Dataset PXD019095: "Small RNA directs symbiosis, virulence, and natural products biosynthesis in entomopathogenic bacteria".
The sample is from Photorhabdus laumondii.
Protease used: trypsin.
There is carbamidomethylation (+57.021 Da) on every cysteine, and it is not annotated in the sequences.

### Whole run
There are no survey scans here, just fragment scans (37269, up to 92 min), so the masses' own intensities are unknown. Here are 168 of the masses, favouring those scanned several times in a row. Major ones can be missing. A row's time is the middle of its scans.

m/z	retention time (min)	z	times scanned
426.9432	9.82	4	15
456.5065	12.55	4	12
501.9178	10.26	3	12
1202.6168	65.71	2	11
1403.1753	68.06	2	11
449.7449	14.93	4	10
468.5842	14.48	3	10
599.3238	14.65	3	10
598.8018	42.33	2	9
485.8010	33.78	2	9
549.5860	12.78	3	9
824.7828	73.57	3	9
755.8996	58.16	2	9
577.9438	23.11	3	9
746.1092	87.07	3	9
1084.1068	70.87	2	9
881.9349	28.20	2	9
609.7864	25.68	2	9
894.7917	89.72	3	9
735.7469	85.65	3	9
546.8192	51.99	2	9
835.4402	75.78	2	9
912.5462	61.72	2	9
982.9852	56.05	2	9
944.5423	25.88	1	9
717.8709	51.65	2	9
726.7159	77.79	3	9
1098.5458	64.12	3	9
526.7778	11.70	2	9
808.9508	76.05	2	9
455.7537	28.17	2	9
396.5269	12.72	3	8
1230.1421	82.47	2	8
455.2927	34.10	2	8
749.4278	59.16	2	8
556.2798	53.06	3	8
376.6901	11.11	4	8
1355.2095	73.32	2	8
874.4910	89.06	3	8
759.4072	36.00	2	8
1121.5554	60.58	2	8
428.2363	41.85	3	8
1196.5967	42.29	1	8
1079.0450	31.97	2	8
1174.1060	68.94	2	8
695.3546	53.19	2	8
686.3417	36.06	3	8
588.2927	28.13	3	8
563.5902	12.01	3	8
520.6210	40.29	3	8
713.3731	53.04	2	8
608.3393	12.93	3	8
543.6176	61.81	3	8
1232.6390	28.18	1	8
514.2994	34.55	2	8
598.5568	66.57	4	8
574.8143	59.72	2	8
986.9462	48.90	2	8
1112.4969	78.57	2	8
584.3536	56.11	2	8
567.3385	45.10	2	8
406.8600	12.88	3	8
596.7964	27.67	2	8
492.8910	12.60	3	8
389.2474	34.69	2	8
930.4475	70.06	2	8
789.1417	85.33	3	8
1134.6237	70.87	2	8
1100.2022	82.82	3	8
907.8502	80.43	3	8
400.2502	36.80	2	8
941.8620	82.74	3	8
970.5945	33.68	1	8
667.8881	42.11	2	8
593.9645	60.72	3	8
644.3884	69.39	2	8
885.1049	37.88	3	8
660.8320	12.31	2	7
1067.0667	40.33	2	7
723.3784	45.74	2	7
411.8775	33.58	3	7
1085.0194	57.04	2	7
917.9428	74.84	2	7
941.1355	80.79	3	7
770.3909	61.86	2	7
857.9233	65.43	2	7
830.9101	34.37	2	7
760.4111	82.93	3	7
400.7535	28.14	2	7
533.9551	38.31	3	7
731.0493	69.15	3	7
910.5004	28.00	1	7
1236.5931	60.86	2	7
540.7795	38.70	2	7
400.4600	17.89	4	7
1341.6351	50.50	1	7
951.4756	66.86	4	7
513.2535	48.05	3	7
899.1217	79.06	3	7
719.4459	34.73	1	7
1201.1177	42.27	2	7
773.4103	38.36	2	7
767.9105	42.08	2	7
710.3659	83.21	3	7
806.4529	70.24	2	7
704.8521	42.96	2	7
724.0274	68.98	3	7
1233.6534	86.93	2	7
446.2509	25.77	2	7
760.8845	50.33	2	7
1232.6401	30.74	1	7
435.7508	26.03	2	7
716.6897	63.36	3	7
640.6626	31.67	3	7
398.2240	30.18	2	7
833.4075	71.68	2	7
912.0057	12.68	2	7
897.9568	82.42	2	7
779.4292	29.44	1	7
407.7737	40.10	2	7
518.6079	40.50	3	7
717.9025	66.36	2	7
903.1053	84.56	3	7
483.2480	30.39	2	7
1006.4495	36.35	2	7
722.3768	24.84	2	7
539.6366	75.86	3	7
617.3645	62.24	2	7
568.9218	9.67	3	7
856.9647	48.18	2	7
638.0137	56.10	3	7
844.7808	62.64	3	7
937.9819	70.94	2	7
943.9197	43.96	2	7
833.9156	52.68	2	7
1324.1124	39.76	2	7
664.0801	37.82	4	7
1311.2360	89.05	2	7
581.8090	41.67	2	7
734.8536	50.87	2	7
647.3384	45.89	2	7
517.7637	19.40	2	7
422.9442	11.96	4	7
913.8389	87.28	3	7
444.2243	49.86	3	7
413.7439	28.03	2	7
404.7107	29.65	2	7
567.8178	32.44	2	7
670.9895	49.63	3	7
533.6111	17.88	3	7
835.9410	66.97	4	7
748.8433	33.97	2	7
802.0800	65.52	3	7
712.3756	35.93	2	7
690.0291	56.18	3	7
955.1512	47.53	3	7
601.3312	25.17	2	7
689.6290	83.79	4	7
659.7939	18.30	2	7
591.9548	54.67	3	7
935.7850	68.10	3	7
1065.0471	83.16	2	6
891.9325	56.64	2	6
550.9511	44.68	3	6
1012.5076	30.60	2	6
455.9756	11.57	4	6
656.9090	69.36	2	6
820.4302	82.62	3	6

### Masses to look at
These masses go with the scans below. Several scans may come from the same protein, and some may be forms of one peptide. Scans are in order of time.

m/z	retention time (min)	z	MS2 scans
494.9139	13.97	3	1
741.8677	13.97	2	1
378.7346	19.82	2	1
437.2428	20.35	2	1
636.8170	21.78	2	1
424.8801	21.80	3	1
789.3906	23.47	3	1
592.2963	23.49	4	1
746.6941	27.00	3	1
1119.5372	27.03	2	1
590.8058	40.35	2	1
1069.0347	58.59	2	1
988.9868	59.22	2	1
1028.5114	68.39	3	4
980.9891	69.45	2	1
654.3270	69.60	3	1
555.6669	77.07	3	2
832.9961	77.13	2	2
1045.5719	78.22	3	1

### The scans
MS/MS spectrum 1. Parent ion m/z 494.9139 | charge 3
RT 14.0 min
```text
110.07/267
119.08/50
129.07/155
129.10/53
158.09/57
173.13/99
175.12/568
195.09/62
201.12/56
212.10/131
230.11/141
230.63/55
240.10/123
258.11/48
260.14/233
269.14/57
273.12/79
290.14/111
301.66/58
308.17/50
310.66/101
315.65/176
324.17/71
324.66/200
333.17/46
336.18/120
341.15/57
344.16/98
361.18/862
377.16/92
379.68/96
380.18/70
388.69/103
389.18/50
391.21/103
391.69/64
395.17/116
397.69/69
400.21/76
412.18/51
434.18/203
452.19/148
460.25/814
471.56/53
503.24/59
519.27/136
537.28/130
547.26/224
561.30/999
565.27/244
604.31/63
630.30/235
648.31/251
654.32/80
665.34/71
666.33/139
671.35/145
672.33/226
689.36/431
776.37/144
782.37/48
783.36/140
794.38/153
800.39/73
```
Top candidate: EQHGLTQQTVADR
Certainty: near certain
Other candidates: -
Source protein: Cytoskeleton protein RodZ (rodZ, A0A6L9JID9)
Ions assigned: 110.07 (Imm-H) | 158.09 (y1-NH3) | 173.13 (int TV-CO) | 175.12 (y1) | 195.09 (int HG) | 201.12 (int TV) | 230.11 (a2) | 230.63 (y4²⁺) | 240.10 (b2-H2O) | 258.11 (b2) | 273.12 (y2-NH3) | 290.14 (y2) | 308.17 (int HGL) | 324.66 (b6-H2O²⁺) | 336.18 (y6-H2O²⁺) | 344.16 (y3-NH3) | 361.18 (y3) | 377.16 (b3-H2O) | 388.69 (b7-H2O²⁺) | 389.18 (b7-NH3²⁺) | 395.17 (b3) | 397.69 (b7²⁺) | 400.21 (y7-H2O²⁺) | 434.18 (b4-H2O) | 452.19 (b4) | 460.25 (y4) | 503.24 (b9-H2O²⁺) | 537.28 (a5) | 547.26 (b5-H2O) | 561.30 (y5) | 565.27 (b5) | 648.31 (b6-H2O) | 666.33 (b6) | 671.35 (y6-H2O) | 672.33 (y6-NH3) | 689.36 (y6) | 776.37 (b7-H2O) | 794.38 (b7) | 800.39 (y7-NH3)

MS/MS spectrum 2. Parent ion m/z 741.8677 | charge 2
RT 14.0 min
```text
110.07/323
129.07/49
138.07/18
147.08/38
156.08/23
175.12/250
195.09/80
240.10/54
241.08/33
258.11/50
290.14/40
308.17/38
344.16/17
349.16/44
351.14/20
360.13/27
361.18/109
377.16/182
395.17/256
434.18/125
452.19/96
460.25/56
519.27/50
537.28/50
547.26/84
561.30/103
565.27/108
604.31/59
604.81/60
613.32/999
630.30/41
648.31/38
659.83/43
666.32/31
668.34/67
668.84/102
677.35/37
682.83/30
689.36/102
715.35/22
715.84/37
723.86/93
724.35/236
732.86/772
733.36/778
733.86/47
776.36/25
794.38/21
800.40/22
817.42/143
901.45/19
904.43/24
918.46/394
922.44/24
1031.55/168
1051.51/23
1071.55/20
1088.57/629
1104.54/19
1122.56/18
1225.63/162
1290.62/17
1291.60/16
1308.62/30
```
Same neutral mass as scan 1, at another charge and at about the same time. Recurring here: scan 1's b6, b7, y1, y2, y3, y4, y5 and y6.
Top candidate: EQHGLTQQTVADR
Certainty: near certain
Other candidates: -
Source protein: Cytoskeleton protein RodZ (rodZ, A0A6L9JID9)
Ions assigned: 110.07 (Imm-H) | 175.12 (y1) | 195.09 (int HG) | 240.10 (b2-H2O) | 241.08 (b2-NH3) | 258.11 (b2) | 290.14 (y2) | 308.17 (int HGL) | 344.16 (y3-NH3) | 361.18 (y3) | 377.16 (b3-H2O) | 395.17 (b3) | 434.18 (b4-H2O) | 452.19 (b4) | 460.25 (y4) | 537.28 (a5) | 547.26 (b5-H2O) | 561.30 (y5) | 565.27 (b5) | 604.31 (y11-H2O²⁺) | 604.81 (y11-NH3²⁺) | 613.32 (y11²⁺) | 648.31 (b6-H2O) | 666.32 (b6) | 668.34 (y12-H2O²⁺) | 668.84 (y12-NH3²⁺) | 677.35 (y12²⁺) | 689.36 (y6) | 732.86 (prec-H2O²⁺) | 733.36 (prec-H2O²⁺ 13C) | 733.86 (prec-H2O²⁺ 13C2) | 776.36 (b7-H2O) | 794.38 (b7) | 800.40 (y7-NH3) | 817.42 (y7) | 904.43 (b8-H2O) | 918.46 (y8) | 922.44 (b8) | 1031.55 (y9) | 1071.55 (y10-NH3) | 1088.57 (y10) | 1104.54 (b10-H2O) | 1122.56 (b10) | 1225.63 (y11) | 1290.62 (b12-H2O) | 1291.60 (b12-NH3) | 1308.62 (b12)

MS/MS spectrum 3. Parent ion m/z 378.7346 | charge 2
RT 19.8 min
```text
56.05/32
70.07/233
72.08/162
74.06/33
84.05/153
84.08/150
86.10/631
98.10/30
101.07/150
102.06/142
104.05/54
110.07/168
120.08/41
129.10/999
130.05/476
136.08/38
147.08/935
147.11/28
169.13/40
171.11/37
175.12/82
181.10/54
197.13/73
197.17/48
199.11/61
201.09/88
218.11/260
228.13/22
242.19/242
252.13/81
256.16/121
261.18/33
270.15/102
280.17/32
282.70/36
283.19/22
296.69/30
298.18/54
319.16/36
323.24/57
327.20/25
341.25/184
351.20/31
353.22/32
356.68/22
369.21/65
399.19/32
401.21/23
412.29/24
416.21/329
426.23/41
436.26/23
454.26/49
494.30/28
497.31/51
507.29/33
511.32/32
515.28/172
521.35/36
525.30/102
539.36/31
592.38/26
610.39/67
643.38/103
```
Top candidate: LKVPTAQ
Certainty: near certain
Other candidates: -
Source protein: Cytoskeleton protein RodZ (rodZ, A0A6L9JID9)
Ions assigned: 70.07 (Imm-P) | 72.08 (Imm-V) | 74.06 (Imm-T) | 84.05 (Imm-Q-NH3) | 84.08 (Imm-K-NH3) | 86.10 (Imm-L/I) | 101.07 (Imm-Q) | 130.05 (y1-NH3) | 147.08 (y1) | 169.13 (int VP-CO) | 171.11 (int PT-CO) | 181.10 (int PT-H2O) | 197.13 (int VP) | 199.11 (int PT) | 201.09 (y2-NH3) | 218.11 (y2) | 242.19 (b2) | 252.13 (int PTA-H2O) | 261.18 (b5-H2O²⁺) | 270.15 (int PTA) | 280.17 (int VPT-H2O) | 296.69 (b6-H2O²⁺) | 298.18 (int VPT) | 319.16 (y3) | 323.24 (b3-H2O) | 341.25 (b3) | 369.21 (int VPTA) | 399.19 (y4-NH3) | 416.21 (y4) | 515.28 (y5) | 521.35 (b5-H2O) | 539.36 (b5) | 592.38 (b6-H2O) | 610.39 (b6) | 643.38 (y6)

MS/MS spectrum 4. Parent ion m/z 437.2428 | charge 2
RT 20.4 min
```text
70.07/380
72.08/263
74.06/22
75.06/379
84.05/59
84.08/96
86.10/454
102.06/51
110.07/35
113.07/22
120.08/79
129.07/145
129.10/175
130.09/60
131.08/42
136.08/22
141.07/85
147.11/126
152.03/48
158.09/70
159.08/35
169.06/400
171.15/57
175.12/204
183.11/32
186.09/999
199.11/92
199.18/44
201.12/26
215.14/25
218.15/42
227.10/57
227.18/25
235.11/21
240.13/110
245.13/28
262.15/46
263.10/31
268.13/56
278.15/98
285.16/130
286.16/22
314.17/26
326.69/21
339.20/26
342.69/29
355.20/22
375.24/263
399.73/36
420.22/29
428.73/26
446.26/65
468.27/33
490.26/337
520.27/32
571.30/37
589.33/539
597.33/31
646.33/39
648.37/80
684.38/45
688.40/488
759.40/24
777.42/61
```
Top candidate: GQVVDLSR
Certainty: near certain
Other candidates: -
Source protein: Cytoskeleton protein RodZ (rodZ, A0A6L9JID9)
Ions assigned: 72.08 (Imm-V) | 84.05 (Imm-Q-NH3) | 86.10 (Imm-L/I) | 158.09 (a2) | 169.06 (b2-NH3) | 175.12 (y1) | 183.11 (int LS-H2O) | 186.09 (b2) | 201.12 (int LS) | 245.13 (y2-NH3) | 262.15 (y2) | 268.13 (b3-NH3) | 285.16 (b3) | 286.16 (b3 13C) | 314.17 (int VVD) | 375.24 (y3) | 399.73 (y7-H2O²⁺) | 428.73 (prec-NH3²⁺) | 490.26 (y4) | 589.33 (y5) | 688.40 (y6)

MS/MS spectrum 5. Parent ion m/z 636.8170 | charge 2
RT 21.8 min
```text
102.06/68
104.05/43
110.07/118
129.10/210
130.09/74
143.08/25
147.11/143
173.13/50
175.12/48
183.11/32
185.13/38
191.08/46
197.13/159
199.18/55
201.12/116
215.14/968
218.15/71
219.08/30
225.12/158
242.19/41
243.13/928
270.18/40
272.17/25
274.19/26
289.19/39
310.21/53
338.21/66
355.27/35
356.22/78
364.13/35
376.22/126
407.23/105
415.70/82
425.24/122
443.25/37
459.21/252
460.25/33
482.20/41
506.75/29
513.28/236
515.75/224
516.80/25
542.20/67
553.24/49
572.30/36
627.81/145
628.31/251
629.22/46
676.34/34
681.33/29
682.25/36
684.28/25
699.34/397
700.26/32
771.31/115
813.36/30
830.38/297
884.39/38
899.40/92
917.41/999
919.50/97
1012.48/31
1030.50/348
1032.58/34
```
Top candidate: ELISMADHSAAK
Certainty: near certain
Other candidates: -
Source protein: Cytoskeleton protein RodZ (rodZ, A0A6L9JID9)
Ions assigned: 102.06 (a1) | 104.05 (Imm-M) | 110.07 (Imm-H) | 129.10 (y1-H2O) | 130.09 (y1-NH3) | 143.08 (int AA) | 147.11 (y1) | 191.08 (int SM-CO) | 201.12 (y2-NH3) | 215.14 (a2) | 218.15 (y2) | 219.08 (int SM) | 225.12 (b2-H2O) | 243.13 (b2) | 289.19 (y3) | 338.21 (b3-H2O) | 356.22 (b3) | 376.22 (y4) | 415.70 (y8²⁺) | 425.24 (b4-H2O) | 443.25 (b4) | 459.21 (y9²⁺) | 506.75 (y10-H2O²⁺) | 513.28 (y5) | 515.75 (y10²⁺) | 572.30 (y11²⁺) | 627.81 (prec-H2O²⁺) | 628.31 (y6) | 681.33 (y7-H2O) | 699.34 (y7) | 813.36 (y8-NH3) | 830.38 (y8) | 899.40 (y9-H2O) | 917.41 (y9) | 1012.48 (y10-H2O) | 1030.50 (y10)

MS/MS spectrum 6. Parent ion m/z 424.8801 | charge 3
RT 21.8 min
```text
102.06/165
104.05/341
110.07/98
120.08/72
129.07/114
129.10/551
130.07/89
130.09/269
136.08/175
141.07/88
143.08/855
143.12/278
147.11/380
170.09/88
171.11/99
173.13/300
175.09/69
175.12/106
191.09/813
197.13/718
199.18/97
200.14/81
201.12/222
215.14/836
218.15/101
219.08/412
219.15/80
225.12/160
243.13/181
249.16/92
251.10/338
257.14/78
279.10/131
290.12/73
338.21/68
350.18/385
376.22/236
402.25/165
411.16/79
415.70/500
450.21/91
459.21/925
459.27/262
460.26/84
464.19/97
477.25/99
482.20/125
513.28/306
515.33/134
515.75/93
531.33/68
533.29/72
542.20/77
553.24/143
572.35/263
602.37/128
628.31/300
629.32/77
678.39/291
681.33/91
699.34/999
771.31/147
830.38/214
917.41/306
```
Same neutral mass as scan 5, at another charge and at about the same time. Recurring here: scan 5's y5, y6, y7, y8, y8²⁺, y9, y9²⁺ and y10²⁺.
Top candidate: ELISMADHSAAK
Certainty: near certain
Other candidates: -
Source protein: Cytoskeleton protein RodZ (rodZ, A0A6L9JID9)
Ions assigned: 102.06 (a1) | 104.05 (Imm-M) | 110.07 (Imm-H) | 129.10 (y1-H2O) | 130.09 (y1-NH3) | 143.08 (int AA) | 147.11 (y1) | 191.09 (int SM-CO) | 200.14 (y2-H2O) | 201.12 (y2-NH3) | 215.14 (a2) | 218.15 (y2) | 219.08 (int SM) | 225.12 (b2-H2O) | 243.13 (b2) | 257.14 (y5²⁺) | 290.12 (int SMA) | 338.21 (b3-H2O) | 350.18 (y7²⁺) | 376.22 (y4) | 411.16 (int ADHS) | 415.70 (y8²⁺) | 450.21 (y9-H2O²⁺) | 459.21 (y9²⁺) | 513.28 (y5) | 515.75 (y10²⁺) | 628.31 (y6) | 629.32 (y6 13C) | 681.33 (y7-H2O) | 699.34 (y7) | 830.38 (y8) | 917.41 (y9)

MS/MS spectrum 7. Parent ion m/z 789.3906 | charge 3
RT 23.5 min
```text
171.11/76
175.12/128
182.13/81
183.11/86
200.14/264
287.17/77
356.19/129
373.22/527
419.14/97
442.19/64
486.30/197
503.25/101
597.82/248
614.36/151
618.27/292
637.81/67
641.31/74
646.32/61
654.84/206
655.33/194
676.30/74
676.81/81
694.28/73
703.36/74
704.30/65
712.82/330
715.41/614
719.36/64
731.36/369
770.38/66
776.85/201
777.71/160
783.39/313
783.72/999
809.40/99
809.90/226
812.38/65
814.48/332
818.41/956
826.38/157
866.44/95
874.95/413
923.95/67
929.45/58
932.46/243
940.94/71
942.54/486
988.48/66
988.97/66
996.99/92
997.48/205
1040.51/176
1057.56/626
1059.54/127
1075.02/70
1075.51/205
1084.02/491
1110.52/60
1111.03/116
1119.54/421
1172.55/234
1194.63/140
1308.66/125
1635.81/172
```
Top candidate: KASSEDLPTENHDQVTQLPTR
Certainty: near certain
Other candidates: -
Source protein: Cytoskeleton protein RodZ (rodZ, A0A6L9JID9)
Ions assigned: 175.12 (y1) | 182.13 (b2-H2O) | 183.11 (b2-NH3) | 200.14 (b2) | 287.17 (b3) | 356.19 (b4-H2O) | 373.22 (y3) | 419.14 (int SSED) | 442.19 (int PTEN) | 486.30 (y4) | 503.25 (b5) | 597.82 (y10²⁺) | 614.36 (y5) | 618.27 (b6) | 654.84 (y11²⁺) | 655.33 (y11²⁺ 13C) | 694.28 (int PTENHD) | 703.36 (a7) | 704.30 (b13-NH3²⁺) | 712.82 (b13²⁺) | 715.41 (y6) | 719.36 (y12²⁺) | 731.36 (b7) | 776.85 (b14²⁺) | 783.39 (prec-H2O³⁺) | 783.72 (prec-NH3³⁺) | 809.40 (y14-H2O²⁺) | 809.90 (y14-NH3²⁺) | 814.48 (y7) | 818.41 (y14²⁺) | 826.38 (b15²⁺) | 866.44 (y15-NH3²⁺) | 874.95 (y15²⁺) | 923.95 (y16-NH3²⁺) | 929.45 (b9) | 932.46 (y16²⁺) | 940.94 (b17²⁺) | 942.54 (y8) | 988.48 (b18-H2O²⁺) | 988.97 (b18-NH3²⁺) | 996.99 (y17²⁺) | 997.48 (b18²⁺) | 1040.51 (y18²⁺) | 1057.56 (y9) | 1075.02 (y19-H2O²⁺) | 1075.51 (y19-NH3²⁺) | 1084.02 (y19²⁺) | 1111.03 (y20-NH3²⁺) | 1119.54 (y20²⁺) | 1172.55 (b11) | 1194.63 (y10) | 1308.66 (y11) | 1635.81 (y14)

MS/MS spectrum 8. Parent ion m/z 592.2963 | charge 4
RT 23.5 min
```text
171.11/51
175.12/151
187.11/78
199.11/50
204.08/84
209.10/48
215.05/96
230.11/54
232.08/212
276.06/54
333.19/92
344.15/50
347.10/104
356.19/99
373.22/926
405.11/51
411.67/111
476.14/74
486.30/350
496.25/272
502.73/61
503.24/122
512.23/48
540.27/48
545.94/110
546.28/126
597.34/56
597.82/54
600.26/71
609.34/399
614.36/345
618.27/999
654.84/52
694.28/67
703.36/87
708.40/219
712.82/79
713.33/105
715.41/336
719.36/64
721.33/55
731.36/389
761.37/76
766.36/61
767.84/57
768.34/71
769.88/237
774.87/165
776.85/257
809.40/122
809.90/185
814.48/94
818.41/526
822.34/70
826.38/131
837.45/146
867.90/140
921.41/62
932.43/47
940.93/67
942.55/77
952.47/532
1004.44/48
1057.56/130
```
The same neutral mass as scan 7, in a different charge state and at about the same time. The peaks in common include scan 7's y5, y6, y7, y9, y10²⁺, y11²⁺, y12²⁺ and y14²⁺.
Top candidate: KASSEDLPTENHDQVTQLPTR
Certainty: near certain
Other candidates: -
Source protein: Cytoskeleton protein RodZ (rodZ, A0A6L9JID9)
Ions assigned: 171.11 (int PT-CO) | 175.12 (y1) | 187.11 (y3²⁺) | 199.11 (int PT) | 230.11 (int TQ) | 356.19 (b4-H2O) | 373.22 (y3) | 486.30 (y4) | 503.24 (b5) | 545.94 (y14³⁺) | 546.28 (y14³⁺ 13C) | 597.34 (y5-NH3) | 597.82 (y10²⁺) | 600.26 (b6-H2O) | 614.36 (y5) | 618.27 (b6) | 654.84 (y11²⁺) | 694.28 (int PTENHD) | 703.36 (a7) | 712.82 (b13²⁺) | 713.33 (b13²⁺ 13C) | 715.41 (y6) | 719.36 (y12²⁺) | 731.36 (b7) | 761.37 (y13-NH3²⁺) | 767.84 (b14-H2O²⁺) | 768.34 (b14-NH3²⁺) | 769.88 (y13²⁺) | 776.85 (b14²⁺) | 809.40 (y14-H2O²⁺) | 809.90 (y14-NH3²⁺) | 814.48 (y7) | 818.41 (y14²⁺) | 826.38 (b15²⁺) | 867.90 (b16-H2O²⁺) | 940.93 (b17²⁺) | 1057.56 (y9)
Probably mixed in: ACDEVLYTGR [z=2] - 232.08 (b2) | 333.19 (y3) | 347.10 (b3) | 476.14 (b4) | 496.25 (y4) | 609.34 (y5) | 708.40 (y6) | 837.45 (y7) | 952.47 (y8)

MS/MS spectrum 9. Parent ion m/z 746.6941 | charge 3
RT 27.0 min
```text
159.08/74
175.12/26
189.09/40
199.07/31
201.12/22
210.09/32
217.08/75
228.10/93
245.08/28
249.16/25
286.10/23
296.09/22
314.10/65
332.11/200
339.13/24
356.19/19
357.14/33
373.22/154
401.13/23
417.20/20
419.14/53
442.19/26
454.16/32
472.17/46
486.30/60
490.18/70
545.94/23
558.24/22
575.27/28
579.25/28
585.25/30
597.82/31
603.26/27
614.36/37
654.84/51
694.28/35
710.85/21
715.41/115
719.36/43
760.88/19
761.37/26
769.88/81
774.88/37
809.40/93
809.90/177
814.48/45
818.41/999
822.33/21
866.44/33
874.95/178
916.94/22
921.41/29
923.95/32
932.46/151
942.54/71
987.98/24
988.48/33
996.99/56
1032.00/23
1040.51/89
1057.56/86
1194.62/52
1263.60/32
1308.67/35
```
Compared with scan 7, this peptide measures about 128.09 Da lighter. The peaks in common include that scan's y11, y11²⁺, y12²⁺, y14²⁺, y15²⁺, y16²⁺, y17²⁺ and y18²⁺. Moved by the same mass: that scan's b3 to 159.08 (b2 here), b6 to 490.18 (b5 here), b7 to 603.26 (b6 here).
Top candidate: ASSEDLPTENHDQVTQLPTR
Certainty: near certain
Other candidates: -
Source protein: Cytoskeleton protein RodZ (rodZ, A0A6L9JID9)
Ions assigned: 159.08 (b2) | 175.12 (y1) | 189.09 (int SE-CO) | 199.07 (int SE-H2O) | 201.12 (int VT) | 217.08 (int SE) | 228.10 (b3-H2O) | 245.08 (int ED) | 314.10 (int SED-H2O) | 332.11 (int SED) | 356.19 (y3-NH3) | 357.14 (b4-H2O) | 373.22 (y3) | 419.14 (int SSED) | 442.19 (int PTEN) | 472.17 (b5-H2O) | 486.30 (y4) | 490.18 (b5) | 575.27 (a6) | 579.25 (int PTENH) | 585.25 (b6-H2O) | 597.82 (y10²⁺) | 603.26 (b6) | 614.36 (y5) | 654.84 (y11²⁺) | 694.28 (int PTENHD) | 710.85 (y12-NH3²⁺) | 715.41 (y6) | 719.36 (y12²⁺) | 760.88 (y13-H2O²⁺) | 761.37 (y13-NH3²⁺) | 769.88 (y13²⁺) | 809.40 (y14-H2O²⁺) | 809.90 (y14-NH3²⁺) | 814.48 (y7) | 818.41 (y14²⁺) | 866.44 (y15-NH3²⁺) | 874.95 (y15²⁺) | 923.95 (y16-NH3²⁺) | 932.46 (y16²⁺) | 942.54 (y8) | 987.98 (y17-H2O²⁺) | 988.48 (y17-H2O²⁺ 13C) | 996.99 (y17²⁺) | 1032.00 (y18-NH3²⁺) | 1040.51 (y18²⁺) | 1057.56 (y9) | 1194.62 (y10) | 1308.67 (y11)

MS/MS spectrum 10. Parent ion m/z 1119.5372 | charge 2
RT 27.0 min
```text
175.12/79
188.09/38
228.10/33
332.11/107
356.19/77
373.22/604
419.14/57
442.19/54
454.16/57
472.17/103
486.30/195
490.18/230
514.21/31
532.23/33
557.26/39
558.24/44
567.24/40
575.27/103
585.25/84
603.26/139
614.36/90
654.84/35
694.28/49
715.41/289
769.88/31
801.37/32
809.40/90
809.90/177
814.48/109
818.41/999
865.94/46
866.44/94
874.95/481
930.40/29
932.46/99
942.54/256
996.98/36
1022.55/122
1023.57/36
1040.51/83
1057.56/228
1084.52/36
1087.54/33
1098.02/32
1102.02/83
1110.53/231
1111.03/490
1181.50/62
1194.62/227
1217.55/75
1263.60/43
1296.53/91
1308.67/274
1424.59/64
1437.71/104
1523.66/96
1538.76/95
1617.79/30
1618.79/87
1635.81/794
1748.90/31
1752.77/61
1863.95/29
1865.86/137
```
Same neutral mass as scan 9, at another charge and at about the same time. Recurring here: that scan's y11, y11²⁺, y13²⁺, y14²⁺, y15²⁺, y16²⁺, y17²⁺ and y18²⁺.
Top candidate: ASSEDLPTENHDQVTQLPTR
Certainty: near certain
Other candidates: -
Source protein: Cytoskeleton protein RodZ (rodZ, A0A6L9JID9)
Ions assigned: 175.12 (y1) | 228.10 (b3-H2O) | 332.11 (int SED) | 356.19 (y3-NH3) | 373.22 (y3) | 419.14 (int SSED) | 442.19 (int PTEN) | 472.17 (b5-H2O) | 486.30 (y4) | 490.18 (b5) | 575.27 (a6) | 585.25 (b6-H2O) | 603.26 (b6) | 614.36 (y5) | 654.84 (y11²⁺) | 694.28 (int PTENHD) | 715.41 (y6) | 769.88 (y13²⁺) | 809.40 (y14-H2O²⁺) | 809.90 (y14-NH3²⁺) | 814.48 (y7) | 818.41 (y14²⁺) | 865.94 (y15-H2O²⁺) | 866.44 (y15-NH3²⁺) | 874.95 (y15²⁺) | 930.40 (b9) | 932.46 (y16²⁺) | 942.54 (y8) | 996.98 (y17²⁺) | 1040.51 (y18²⁺) | 1057.56 (y9) | 1110.53 (prec-H2O²⁺) | 1111.03 (prec-NH3²⁺) | 1181.50 (b11) | 1194.62 (y10) | 1296.53 (b12) | 1308.67 (y11) | 1424.59 (b13) | 1437.71 (y12) | 1523.66 (b14) | 1538.76 (y13) | 1617.79 (y14-H2O) | 1618.79 (y14-NH3) | 1635.81 (y14) | 1748.90 (y15) | 1752.77 (b16) | 1865.86 (b17)

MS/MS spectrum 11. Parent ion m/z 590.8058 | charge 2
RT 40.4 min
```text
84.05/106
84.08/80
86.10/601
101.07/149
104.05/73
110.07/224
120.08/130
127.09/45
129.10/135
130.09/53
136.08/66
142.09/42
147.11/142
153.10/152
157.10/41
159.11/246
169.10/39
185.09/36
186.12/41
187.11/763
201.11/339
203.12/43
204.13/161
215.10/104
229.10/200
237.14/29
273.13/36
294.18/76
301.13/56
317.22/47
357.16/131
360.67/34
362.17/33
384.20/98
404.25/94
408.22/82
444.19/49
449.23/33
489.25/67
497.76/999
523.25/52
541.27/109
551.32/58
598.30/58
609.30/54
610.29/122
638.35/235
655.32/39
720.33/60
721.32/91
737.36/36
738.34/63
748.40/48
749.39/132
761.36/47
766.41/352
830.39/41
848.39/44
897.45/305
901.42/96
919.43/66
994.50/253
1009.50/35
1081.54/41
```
Top candidate: VSPMQSFSLGK
Certainty: near certain
Other candidates: -
Source protein: Cytoskeleton protein RodZ (rodZ, A0A6L9JID9)
Ions assigned: 84.05 (Imm-Q-NH3) | 84.08 (Imm-K-NH3) | 86.10 (Imm-L/I) | 101.07 (Imm-Q) | 104.05 (Imm-M) | 120.08 (Imm-F) | 129.10 (y1-H2O) | 130.09 (y1-NH3) | 147.11 (y1) | 157.10 (int SP-CO) | 159.11 (a2) | 169.10 (b2-H2O) | 185.09 (int SP) | 186.12 (y2-H2O) | 187.11 (b2) | 201.11 (int PM-CO) | 204.13 (y2) | 229.10 (int PM) | 317.22 (y3) | 357.16 (int PMQ) | 404.25 (y4) | 444.19 (int SPMQ) | 449.23 (y8²⁺) | 489.25 (y9-NH3²⁺) | 497.76 (y9²⁺) | 541.27 (y10²⁺) | 551.32 (y5) | 638.35 (y6) | 748.40 (y7-H2O) | 749.39 (y7-NH3) | 766.41 (y7) | 897.45 (y8) | 994.50 (y9) | 1081.54 (y10)
Probably mixed in: DVFVHYSAIQSNNFK [z=3] - 215.10 (b2) | 294.18 (y2) | 362.17 (b3) | 408.22 (y3) | 598.30 (b5) | 609.30 (y5) | 737.36 (y6) | 761.36 (b6) | 848.39 (b7) | 919.43 (b8)

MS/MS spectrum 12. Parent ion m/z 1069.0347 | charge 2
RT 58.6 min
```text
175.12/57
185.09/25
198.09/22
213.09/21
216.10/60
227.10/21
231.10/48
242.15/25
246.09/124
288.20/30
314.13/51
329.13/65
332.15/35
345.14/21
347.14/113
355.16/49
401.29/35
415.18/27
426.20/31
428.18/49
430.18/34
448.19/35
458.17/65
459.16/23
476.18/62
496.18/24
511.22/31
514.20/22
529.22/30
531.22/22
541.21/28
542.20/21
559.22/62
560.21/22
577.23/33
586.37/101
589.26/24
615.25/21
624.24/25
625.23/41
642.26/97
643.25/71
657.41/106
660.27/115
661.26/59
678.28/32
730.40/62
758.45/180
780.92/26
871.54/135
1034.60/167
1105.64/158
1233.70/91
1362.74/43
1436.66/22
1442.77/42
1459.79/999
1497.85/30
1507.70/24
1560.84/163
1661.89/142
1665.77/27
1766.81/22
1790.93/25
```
Top candidate: MNTETTPEQAYLTAGQLLR
Certainty: near certain
Other candidates: -
Source protein: Cytoskeleton protein RodZ (rodZ, A0A6L9JID9)
Ions assigned: 175.12 (y1) | 198.09 (int NT-H2O) | 213.09 (int TE-H2O) | 216.10 (int NT) | 227.10 (int PE) | 231.10 (int TE) | 246.09 (b2) | 288.20 (y2) | 314.13 (int TET-H2O) | 329.13 (b3-H2O) | 332.15 (int TET) | 345.14 (int NTE) | 347.14 (b3) | 355.16 (int PEQ) | 401.29 (y3) | 426.20 (int PEQA) | 448.19 (a4) | 458.17 (b4-H2O) | 476.18 (b4) | 559.22 (b5-H2O) | 577.23 (b5) | 586.37 (y5) | 589.26 (int PEQAY) | 657.41 (y6) | 660.27 (b6-H2O) | 661.26 (b6-H2O 13C) | 678.28 (b6) | 730.40 (y13²⁺) | 758.45 (y7) | 780.92 (y14²⁺) | 871.54 (y8) | 1034.60 (y9) | 1105.64 (y10) | 1233.70 (y11) | 1362.74 (y12) | 1442.77 (y13-NH3) | 1459.79 (y13) | 1560.84 (y14) | 1661.89 (y15) | 1790.93 (y16)
Probably mixed in: LAGMTGTADTEAFEFSSIYK [z=2] - 242.15 (b3) | 1436.66 (y12) | 1507.70 (y13) | 1665.77 (y15) | 1766.81 (y16)

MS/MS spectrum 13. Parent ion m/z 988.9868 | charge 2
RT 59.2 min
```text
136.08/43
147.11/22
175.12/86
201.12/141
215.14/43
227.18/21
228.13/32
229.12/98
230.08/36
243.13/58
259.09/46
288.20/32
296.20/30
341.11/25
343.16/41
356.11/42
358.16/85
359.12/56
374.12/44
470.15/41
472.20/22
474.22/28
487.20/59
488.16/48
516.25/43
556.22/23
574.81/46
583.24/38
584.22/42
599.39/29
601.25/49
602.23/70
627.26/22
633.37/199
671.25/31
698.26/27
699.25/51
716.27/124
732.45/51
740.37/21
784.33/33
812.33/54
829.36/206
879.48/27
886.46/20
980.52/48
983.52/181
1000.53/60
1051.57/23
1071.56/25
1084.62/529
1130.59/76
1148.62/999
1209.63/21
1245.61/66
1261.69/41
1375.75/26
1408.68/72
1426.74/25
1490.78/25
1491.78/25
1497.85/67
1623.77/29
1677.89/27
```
Top candidate: DIEEDNIPATM[Oxidation]VPTFLR
Certainty: near certain
Other candidates: -
Source protein: Cytoskeleton protein RodZ (rodZ, A0A6L9JID9)
Ions assigned: 175.12 (y1) | 201.12 (a2) | 215.14 (int IE-CO) | 228.13 (int NI) | 229.12 (b2) | 230.08 (int DN) | 243.13 (int IE) | 259.09 (int EE) | 288.20 (y2) | 341.11 (int EDN-H2O) | 343.16 (int DNI) | 356.11 (int EED-H2O) | 358.16 (b3) | 359.12 (int EDN) | 374.12 (int EED) | 472.20 (int EDNI) | 487.20 (b4) | 488.16 (int EEDN) | 516.25 (int PATM[Oxidation]V) | 574.81 (y10²⁺) | 584.22 (b5-H2O) | 602.23 (b5) | 633.37 (y5) | 698.26 (b6-H2O) | 699.25 (b6-NH3) | 716.27 (b6) | 732.45 (y6) | 812.33 (b7-NH3) | 829.36 (b7) | 879.48 (y7) | 980.52 (y8) | 1051.57 (y9) | 1084.62 (y10-CH4SO) | 1130.59 (y10-H2O) | 1148.62 (y10) | 1261.69 (y11) | 1375.75 (y12) | 1490.78 (y13) | 1491.78 (y13 13C)

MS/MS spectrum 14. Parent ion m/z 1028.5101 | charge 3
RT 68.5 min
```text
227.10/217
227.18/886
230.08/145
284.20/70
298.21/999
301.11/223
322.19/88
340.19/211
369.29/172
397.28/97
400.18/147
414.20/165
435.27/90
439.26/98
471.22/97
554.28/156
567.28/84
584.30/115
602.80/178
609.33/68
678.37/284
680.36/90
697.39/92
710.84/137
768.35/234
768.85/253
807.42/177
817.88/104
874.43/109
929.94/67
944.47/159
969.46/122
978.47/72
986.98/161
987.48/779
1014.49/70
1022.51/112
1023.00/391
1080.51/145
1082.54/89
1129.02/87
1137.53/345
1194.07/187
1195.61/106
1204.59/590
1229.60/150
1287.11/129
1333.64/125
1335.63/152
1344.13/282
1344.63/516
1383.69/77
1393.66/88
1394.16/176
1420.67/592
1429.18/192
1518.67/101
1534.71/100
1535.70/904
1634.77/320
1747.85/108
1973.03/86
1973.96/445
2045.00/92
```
Top candidate: unassigned
Seems to contain ions of: IIAVNDALNDAPELVNSEPYHEGWLFR [z=3] - 227.18 (b2) | 298.21 (b3) | 322.19 (y2) | 397.28 (b4) | 435.27 (y3) | 678.37 (y5) | 697.39 (b7) | 807.42 (y6) | 944.47 (y7) | 1204.59 (y9) | 1333.64 (y10) | 1420.67 (y11) | 1534.71 (y12)

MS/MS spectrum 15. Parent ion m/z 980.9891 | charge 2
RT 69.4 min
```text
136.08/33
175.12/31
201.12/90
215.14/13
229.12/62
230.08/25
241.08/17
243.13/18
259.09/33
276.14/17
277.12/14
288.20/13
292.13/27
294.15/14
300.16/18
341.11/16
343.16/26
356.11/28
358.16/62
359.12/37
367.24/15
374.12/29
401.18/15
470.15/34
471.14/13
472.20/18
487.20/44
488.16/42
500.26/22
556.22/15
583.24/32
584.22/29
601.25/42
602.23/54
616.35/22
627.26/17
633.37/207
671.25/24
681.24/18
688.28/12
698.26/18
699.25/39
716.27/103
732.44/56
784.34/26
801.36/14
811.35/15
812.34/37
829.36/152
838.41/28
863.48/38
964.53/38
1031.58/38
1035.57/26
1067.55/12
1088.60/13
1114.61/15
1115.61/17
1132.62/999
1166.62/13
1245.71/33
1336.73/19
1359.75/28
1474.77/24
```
Against scan 13, this peptide measures about 16.00 Da lighter. The peaks in common include that scan's b4, b5, b6, b7, y1, y2, y5 and y6. Moved by the same mass: that scan's y7 to 863.48, y8 to 964.53, y9 to 1035.57, y10 to 1132.62, y11 to 1245.71.
Top candidate: DIEEDNIPATMVPTFLR
Certainty: near certain
Other candidates: -
Source protein: Cytoskeleton protein RodZ (rodZ, A0A6L9JID9)
Ions assigned: 175.12 (y1) | 201.12 (a2) | 215.14 (int IE-CO) | 229.12 (b2) | 230.08 (int DN) | 241.08 (int EE-H2O) | 243.13 (int IE) | 259.09 (int EE) | 288.20 (y2) | 341.11 (int EDN-H2O) | 343.16 (int DNI) | 356.11 (int EED-H2O) | 358.16 (b3) | 359.12 (int EDN) | 374.12 (int EED) | 401.18 (int PATM) | 472.20 (int EDNI) | 487.20 (b4) | 488.16 (int EEDN) | 500.26 (int PATMV) | 584.22 (b5-H2O) | 602.23 (b5) | 616.35 (y5-NH3) | 633.37 (y5) | 688.28 (a6) | 698.26 (b6-H2O) | 699.25 (b6-NH3) | 716.27 (b6) | 732.44 (y6) | 801.36 (a7) | 811.35 (b7-H2O) | 812.34 (b7-NH3) | 829.36 (b7) | 863.48 (y7) | 964.53 (y8) | 1035.57 (y9) | 1114.61 (y10-H2O) | 1115.61 (y10-H2O 13C) | 1132.62 (y10) | 1245.71 (y11) | 1359.75 (y12) | 1474.77 (y13)

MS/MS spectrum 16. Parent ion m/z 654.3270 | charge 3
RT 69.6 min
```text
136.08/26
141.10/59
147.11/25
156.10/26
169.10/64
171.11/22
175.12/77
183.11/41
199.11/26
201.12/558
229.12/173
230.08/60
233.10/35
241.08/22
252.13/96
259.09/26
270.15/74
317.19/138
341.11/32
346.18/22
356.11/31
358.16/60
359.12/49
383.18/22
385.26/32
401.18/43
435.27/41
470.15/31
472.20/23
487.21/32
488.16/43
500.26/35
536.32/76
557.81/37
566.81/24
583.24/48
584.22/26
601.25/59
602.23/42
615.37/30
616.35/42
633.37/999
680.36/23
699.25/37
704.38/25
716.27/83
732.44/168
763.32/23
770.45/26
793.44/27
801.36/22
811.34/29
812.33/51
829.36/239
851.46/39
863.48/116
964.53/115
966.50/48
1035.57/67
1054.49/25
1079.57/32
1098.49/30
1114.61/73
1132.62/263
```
Same neutral mass as scan 15, at another charge and at about the same time. The peaks in common include that scan's b7, y1, y5, y6, y7, y8, y9 and y10.
Top candidate: DIEEDNIPATMVPTFLR
Certainty: near certain
Other candidates: -
Source protein: Cytoskeleton protein RodZ (rodZ, A0A6L9JID9)
Ions assigned: 141.10 (int PA-CO) | 169.10 (int PA) | 171.11 (int PT-CO) | 175.12 (y1) | 199.11 (int PT) | 201.12 (a2) | 229.12 (b2) | 230.08 (int DN) | 233.10 (int TM) | 241.08 (int EE-H2O) | 252.13 (int PAT-H2O) | 259.09 (int EE) | 270.15 (int PAT) | 317.19 (y5²⁺) | 341.11 (int EDN-H2O) | 346.18 (int PTF) | 358.16 (b3) | 359.12 (int EDN) | 401.18 (int PATM) | 435.27 (y3) | 472.20 (int EDNI) | 487.21 (b4) | 488.16 (int EEDN) | 500.26 (int PATMV) | 536.32 (y4) | 557.81 (y10-H2O²⁺) | 566.81 (y10²⁺) | 584.22 (b5-H2O) | 602.23 (b5) | 615.37 (y5-H2O) | 616.35 (y5-NH3) | 633.37 (y5) | 699.25 (b6-NH3) | 716.27 (b6) | 732.44 (y6) | 801.36 (a7) | 812.33 (b7-NH3) | 829.36 (b7) | 863.48 (y7) | 964.53 (y8) | 1035.57 (y9) | 1098.49 (b10) | 1114.61 (y10-H2O) | 1132.62 (y10)

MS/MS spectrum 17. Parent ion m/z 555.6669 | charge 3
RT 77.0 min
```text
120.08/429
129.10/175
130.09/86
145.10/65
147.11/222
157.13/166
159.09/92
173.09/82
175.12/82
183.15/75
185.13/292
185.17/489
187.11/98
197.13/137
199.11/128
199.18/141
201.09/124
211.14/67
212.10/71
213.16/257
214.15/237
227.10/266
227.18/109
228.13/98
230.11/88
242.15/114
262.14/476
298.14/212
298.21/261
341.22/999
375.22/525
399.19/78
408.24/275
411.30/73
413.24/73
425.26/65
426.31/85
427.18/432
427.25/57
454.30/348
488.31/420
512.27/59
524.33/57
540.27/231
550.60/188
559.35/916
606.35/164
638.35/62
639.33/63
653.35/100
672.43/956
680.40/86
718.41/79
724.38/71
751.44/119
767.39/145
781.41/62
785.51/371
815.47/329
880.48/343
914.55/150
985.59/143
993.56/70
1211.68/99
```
Top candidate: LVQIPEAEILAILDK
Certainty: near certain
Other candidates: -
Source protein: Cytoskeleton protein RodZ (rodZ, A0A6L9JID9)
Ions assigned: 129.10 (y1-H2O) | 130.09 (y1-NH3) | 147.11 (y1) | 157.13 (int LA-CO) | 173.09 (int EA-CO) | 183.15 (int IP-CO) | 185.13 (int LA) | 185.17 (a2) | 199.11 (int PE-CO) | 199.18 (int IL-CO) | 201.09 (int EA) | 211.14 (int IP) | 213.16 (b2) | 214.15 (int QI-CO) | 227.10 (int PE) | 227.18 (int IL) | 228.13 (int VQ) | 242.15 (int QI) | 262.14 (y2) | 298.14 (int PEA) | 298.21 (int ILA) | 341.22 (b3) | 375.22 (y3) | 411.30 (int ILAI) | 413.24 (int AILD) | 426.31 (a4) | 427.18 (int PEAE) | 427.25 (int AEIL) | 454.30 (b4) | 488.31 (y4) | 540.27 (int PEAEI) | 559.35 (y5) | 606.35 (y11²⁺) | 653.35 (int PEAEIL) | 672.43 (y6) | 680.40 (b6) | 718.41 (y13-NH3²⁺) | 751.44 (b7) | 785.51 (y7) | 880.48 (b8) | 914.55 (y8) | 985.59 (y9) | 993.56 (b9) | 1211.68 (y11)

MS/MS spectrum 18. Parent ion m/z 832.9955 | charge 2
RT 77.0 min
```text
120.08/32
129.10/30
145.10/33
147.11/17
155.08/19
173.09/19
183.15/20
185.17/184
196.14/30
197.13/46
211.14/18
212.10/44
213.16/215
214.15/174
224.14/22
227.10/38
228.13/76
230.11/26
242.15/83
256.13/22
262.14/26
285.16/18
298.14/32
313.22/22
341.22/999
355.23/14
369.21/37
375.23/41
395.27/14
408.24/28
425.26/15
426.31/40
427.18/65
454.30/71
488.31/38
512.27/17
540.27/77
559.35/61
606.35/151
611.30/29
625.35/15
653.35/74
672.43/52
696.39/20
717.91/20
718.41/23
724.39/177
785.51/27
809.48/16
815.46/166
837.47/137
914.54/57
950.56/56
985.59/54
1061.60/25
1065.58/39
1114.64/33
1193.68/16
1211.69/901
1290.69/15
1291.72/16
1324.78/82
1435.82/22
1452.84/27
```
The same neutral mass as scan 17, in a different charge state and at about the same time. Recurring here: that scan's y3, y4, y5, y6, y7, y9, y11 and y11²⁺.
Top candidate: LVQIPEAEILAILDK
Certainty: near certain
Other candidates: -
Source protein: Cytoskeleton protein RodZ (rodZ, A0A6L9JID9)
Ions assigned: 129.10 (y1-H2O) | 147.11 (y1) | 183.15 (int IP-CO) | 185.17 (a2) | 211.14 (int IP) | 213.16 (b2) | 214.15 (int QI-CO) | 227.10 (int PE) | 228.13 (int VQ) | 242.15 (int QI) | 262.14 (y2) | 298.14 (int PEA) | 313.22 (a3) | 341.22 (b3) | 375.23 (y3) | 426.31 (a4) | 427.18 (int PEAE) | 454.30 (b4) | 488.31 (y4) | 540.27 (int PEAEI) | 559.35 (y5) | 606.35 (y11²⁺) | 653.35 (int PEAEIL) | 672.43 (y6) | 717.91 (y13-H2O²⁺) | 718.41 (y13-H2O²⁺ 13C) | 785.51 (y7) | 985.59 (y9) | 1114.64 (y10) | 1193.68 (y11-H2O) | 1211.69 (y11) | 1324.78 (y12) | 1435.82 (y13-NH3) | 1452.84 (y13)

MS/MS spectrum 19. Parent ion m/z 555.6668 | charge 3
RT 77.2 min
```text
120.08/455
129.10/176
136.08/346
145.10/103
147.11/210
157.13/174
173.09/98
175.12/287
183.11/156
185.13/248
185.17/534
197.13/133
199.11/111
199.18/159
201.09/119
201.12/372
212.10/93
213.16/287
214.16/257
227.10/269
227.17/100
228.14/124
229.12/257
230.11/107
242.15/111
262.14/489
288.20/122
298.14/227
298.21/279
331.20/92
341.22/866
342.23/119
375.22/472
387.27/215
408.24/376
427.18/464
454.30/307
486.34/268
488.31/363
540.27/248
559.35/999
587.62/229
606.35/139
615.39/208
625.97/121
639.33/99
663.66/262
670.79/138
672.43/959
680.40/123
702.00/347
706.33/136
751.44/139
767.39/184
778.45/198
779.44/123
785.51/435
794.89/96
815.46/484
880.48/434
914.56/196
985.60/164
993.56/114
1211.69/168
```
The same precursor as scan 17 and at about the same time. Shared peaks include scan 17's y4, y5, y6, y7, y8, y9, y11 and y11²⁺.
Top candidate: LVQIPEAEILAILDK
Certainty: near certain
Other candidates: -
Source protein: Cytoskeleton protein RodZ (rodZ, A0A6L9JID9)
Ions assigned: 129.10 (y1-H2O) | 147.11 (y1) | 157.13 (int LA-CO) | 173.09 (int EA-CO) | 185.13 (int LA) | 185.17 (a2) | 199.11 (int PE-CO) | 199.18 (int IL-CO) | 201.09 (int EA) | 201.12 (int LD-CO) | 213.16 (b2) | 214.16 (int QI-CO) | 227.10 (int PE) | 227.17 (int IL) | 228.14 (int VQ) | 229.12 (int LD) | 242.15 (int QI) | 262.14 (y2) | 298.14 (int PEA) | 298.21 (int ILA) | 341.22 (b3) | 342.23 (b3 13C) | 375.22 (y3) | 427.18 (int PEAE) | 454.30 (b4) | 488.31 (y4) | 540.27 (int PEAEI) | 559.35 (y5) | 606.35 (y11²⁺) | 672.43 (y6) | 680.40 (b6) | 751.44 (b7) | 785.51 (y7) | 880.48 (b8) | 914.56 (y8) | 985.60 (y9) | 993.56 (b9) | 1211.69 (y11)

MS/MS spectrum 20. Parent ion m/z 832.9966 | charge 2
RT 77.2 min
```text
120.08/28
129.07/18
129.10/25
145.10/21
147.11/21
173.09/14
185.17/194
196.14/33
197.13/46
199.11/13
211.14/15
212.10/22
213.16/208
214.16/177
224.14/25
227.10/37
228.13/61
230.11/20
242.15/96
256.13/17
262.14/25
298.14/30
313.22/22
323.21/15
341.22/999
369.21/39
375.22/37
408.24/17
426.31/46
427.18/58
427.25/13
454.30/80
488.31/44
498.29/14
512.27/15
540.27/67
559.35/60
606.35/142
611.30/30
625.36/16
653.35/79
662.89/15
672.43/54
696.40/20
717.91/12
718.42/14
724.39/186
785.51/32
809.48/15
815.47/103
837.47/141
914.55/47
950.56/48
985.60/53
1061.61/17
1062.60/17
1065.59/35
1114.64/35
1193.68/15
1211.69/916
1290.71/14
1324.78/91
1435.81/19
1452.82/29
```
The same neutral mass as scan 19, in a different charge state and at about the same time. Shared peaks include scan 19's y4, y5, y6, y7, y8, y9, y11 and y11²⁺.
Top candidate: LVQIPEAEILAILDK
Certainty: near certain
Other candidates: -
Source protein: Cytoskeleton protein RodZ (rodZ, A0A6L9JID9)
Ions assigned: 129.10 (y1-H2O) | 147.11 (y1) | 185.17 (a2) | 199.11 (int PE-CO) | 211.14 (int IP) | 213.16 (b2) | 214.16 (int QI-CO) | 227.10 (int PE) | 228.13 (int VQ) | 242.15 (int QI) | 262.14 (y2) | 298.14 (int PEA) | 313.22 (a3) | 323.21 (b3-H2O) | 341.22 (b3) | 375.22 (y3) | 426.31 (a4) | 427.18 (int PEAE) | 427.25 (int AEIL) | 454.30 (b4) | 488.31 (y4) | 540.27 (int PEAEI) | 559.35 (y5) | 606.35 (y11²⁺) | 653.35 (int PEAEIL) | 662.89 (y12²⁺) | 672.43 (y6) | 717.91 (y13-H2O²⁺) | 718.42 (y13-H2O²⁺ 13C) | 785.51 (y7) | 914.55 (y8) | 985.60 (y9) | 1114.64 (y10) | 1193.68 (y11-H2O) | 1211.69 (y11) | 1324.78 (y12) | 1435.81 (y13-NH3) | 1452.82 (y13)

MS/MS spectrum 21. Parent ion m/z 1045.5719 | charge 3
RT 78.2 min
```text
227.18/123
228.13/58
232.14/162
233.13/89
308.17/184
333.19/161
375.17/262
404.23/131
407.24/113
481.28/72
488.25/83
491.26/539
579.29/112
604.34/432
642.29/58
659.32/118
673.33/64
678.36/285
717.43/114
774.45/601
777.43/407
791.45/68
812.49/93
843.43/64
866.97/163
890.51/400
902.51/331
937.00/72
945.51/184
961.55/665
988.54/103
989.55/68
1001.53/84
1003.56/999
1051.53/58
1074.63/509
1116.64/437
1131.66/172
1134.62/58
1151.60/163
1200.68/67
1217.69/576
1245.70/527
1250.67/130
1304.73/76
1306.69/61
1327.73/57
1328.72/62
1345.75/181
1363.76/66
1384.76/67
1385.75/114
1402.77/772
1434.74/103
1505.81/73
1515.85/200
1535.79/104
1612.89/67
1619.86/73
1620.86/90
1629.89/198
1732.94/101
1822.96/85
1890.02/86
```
Top candidate: VAHVGDVVLAIGNPYNLGQTITQGIISATGR
Certainty: near certain
Other candidates: -
Source protein: Serine endoprotease DegS (degS, A0A6L9JIE1)
Ions assigned: 227.18 (int II) | 228.13 (int NL) | 232.14 (y2) | 308.17 (b3) | 333.19 (y3) | 375.17 (int NPY) | 404.23 (y4) | 407.24 (b4) | 481.28 (b10²⁺) | 488.25 (int PYNL) | 491.26 (y5) | 579.29 (b6) | 604.34 (y6) | 673.33 (int PYNLGQ) | 678.36 (b7) | 717.43 (y7) | 774.45 (y8) | 777.43 (b8) | 866.97 (b17²⁺) | 890.51 (b9) | 902.51 (y9) | 937.00 (y18-NH3²⁺) | 945.51 (y18²⁺) | 961.55 (b10) | 1001.53 (b20-NH3²⁺) | 1003.56 (y10) | 1074.63 (b11) | 1116.64 (y11) | 1131.66 (b12) | 1217.69 (y12) | 1245.70 (b13) | 1327.73 (y13-H2O) | 1328.72 (y13-NH3) | 1345.75 (y13) | 1384.76 (y14-H2O) | 1385.75 (y14-NH3) | 1402.77 (y14) | 1505.81 (b15) | 1515.85 (y15) | 1619.86 (b16) | 1620.86 (b16 13C) | 1629.89 (y16) | 1732.94 (b17) | 1890.02 (y18)

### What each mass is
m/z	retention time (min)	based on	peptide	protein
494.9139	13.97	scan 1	EQHGLTQQTVADR	rodZ
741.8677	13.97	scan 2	EQHGLTQQTVADR	rodZ
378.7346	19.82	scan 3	LKVPTAQ	rodZ
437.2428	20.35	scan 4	GQVVDLSR	rodZ
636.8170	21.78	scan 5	ELISMADHSAAK	rodZ
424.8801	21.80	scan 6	ELISMADHSAAK	rodZ
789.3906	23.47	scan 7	KASSEDLPTENHDQVTQLPTR	rodZ
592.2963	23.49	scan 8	KASSEDLPTENHDQVTQLPTR	rodZ
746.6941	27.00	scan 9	ASSEDLPTENHDQVTQLPTR	rodZ
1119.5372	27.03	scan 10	ASSEDLPTENHDQVTQLPTR	rodZ
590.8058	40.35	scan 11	VSPMQSFSLGK	rodZ
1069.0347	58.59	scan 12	MNTETTPEQAYLTAGQLLR	rodZ
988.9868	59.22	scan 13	DIEEDNIPATM[Oxidation]VPTFLR	rodZ
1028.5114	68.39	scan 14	not assigned	-
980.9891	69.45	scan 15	DIEEDNIPATMVPTFLR	rodZ
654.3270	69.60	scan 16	DIEEDNIPATMVPTFLR	rodZ
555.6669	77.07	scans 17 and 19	LVQIPEAEILAILDK	rodZ
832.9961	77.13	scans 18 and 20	LVQIPEAEILAILDK	rodZ
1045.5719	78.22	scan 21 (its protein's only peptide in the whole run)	VAHVGDVVLAIGNPYNLGQTITQGIISATGR	degS (rests on one peptide)

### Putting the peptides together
- Scans 1, 2, 3, 4, 5, 6, 7, 8, 9, 10, 11, 12, 13, 15, 16, 17, 18, 19 and 20: 10 peptides of Cytoskeleton protein RodZ (rodZ, A0A6L9JID9). These scans cover residues 1-19, 23-35, 45-61, 70-84, 93-103, 141-152, 157-177, 323-330 and 340-346 of its 346 residues.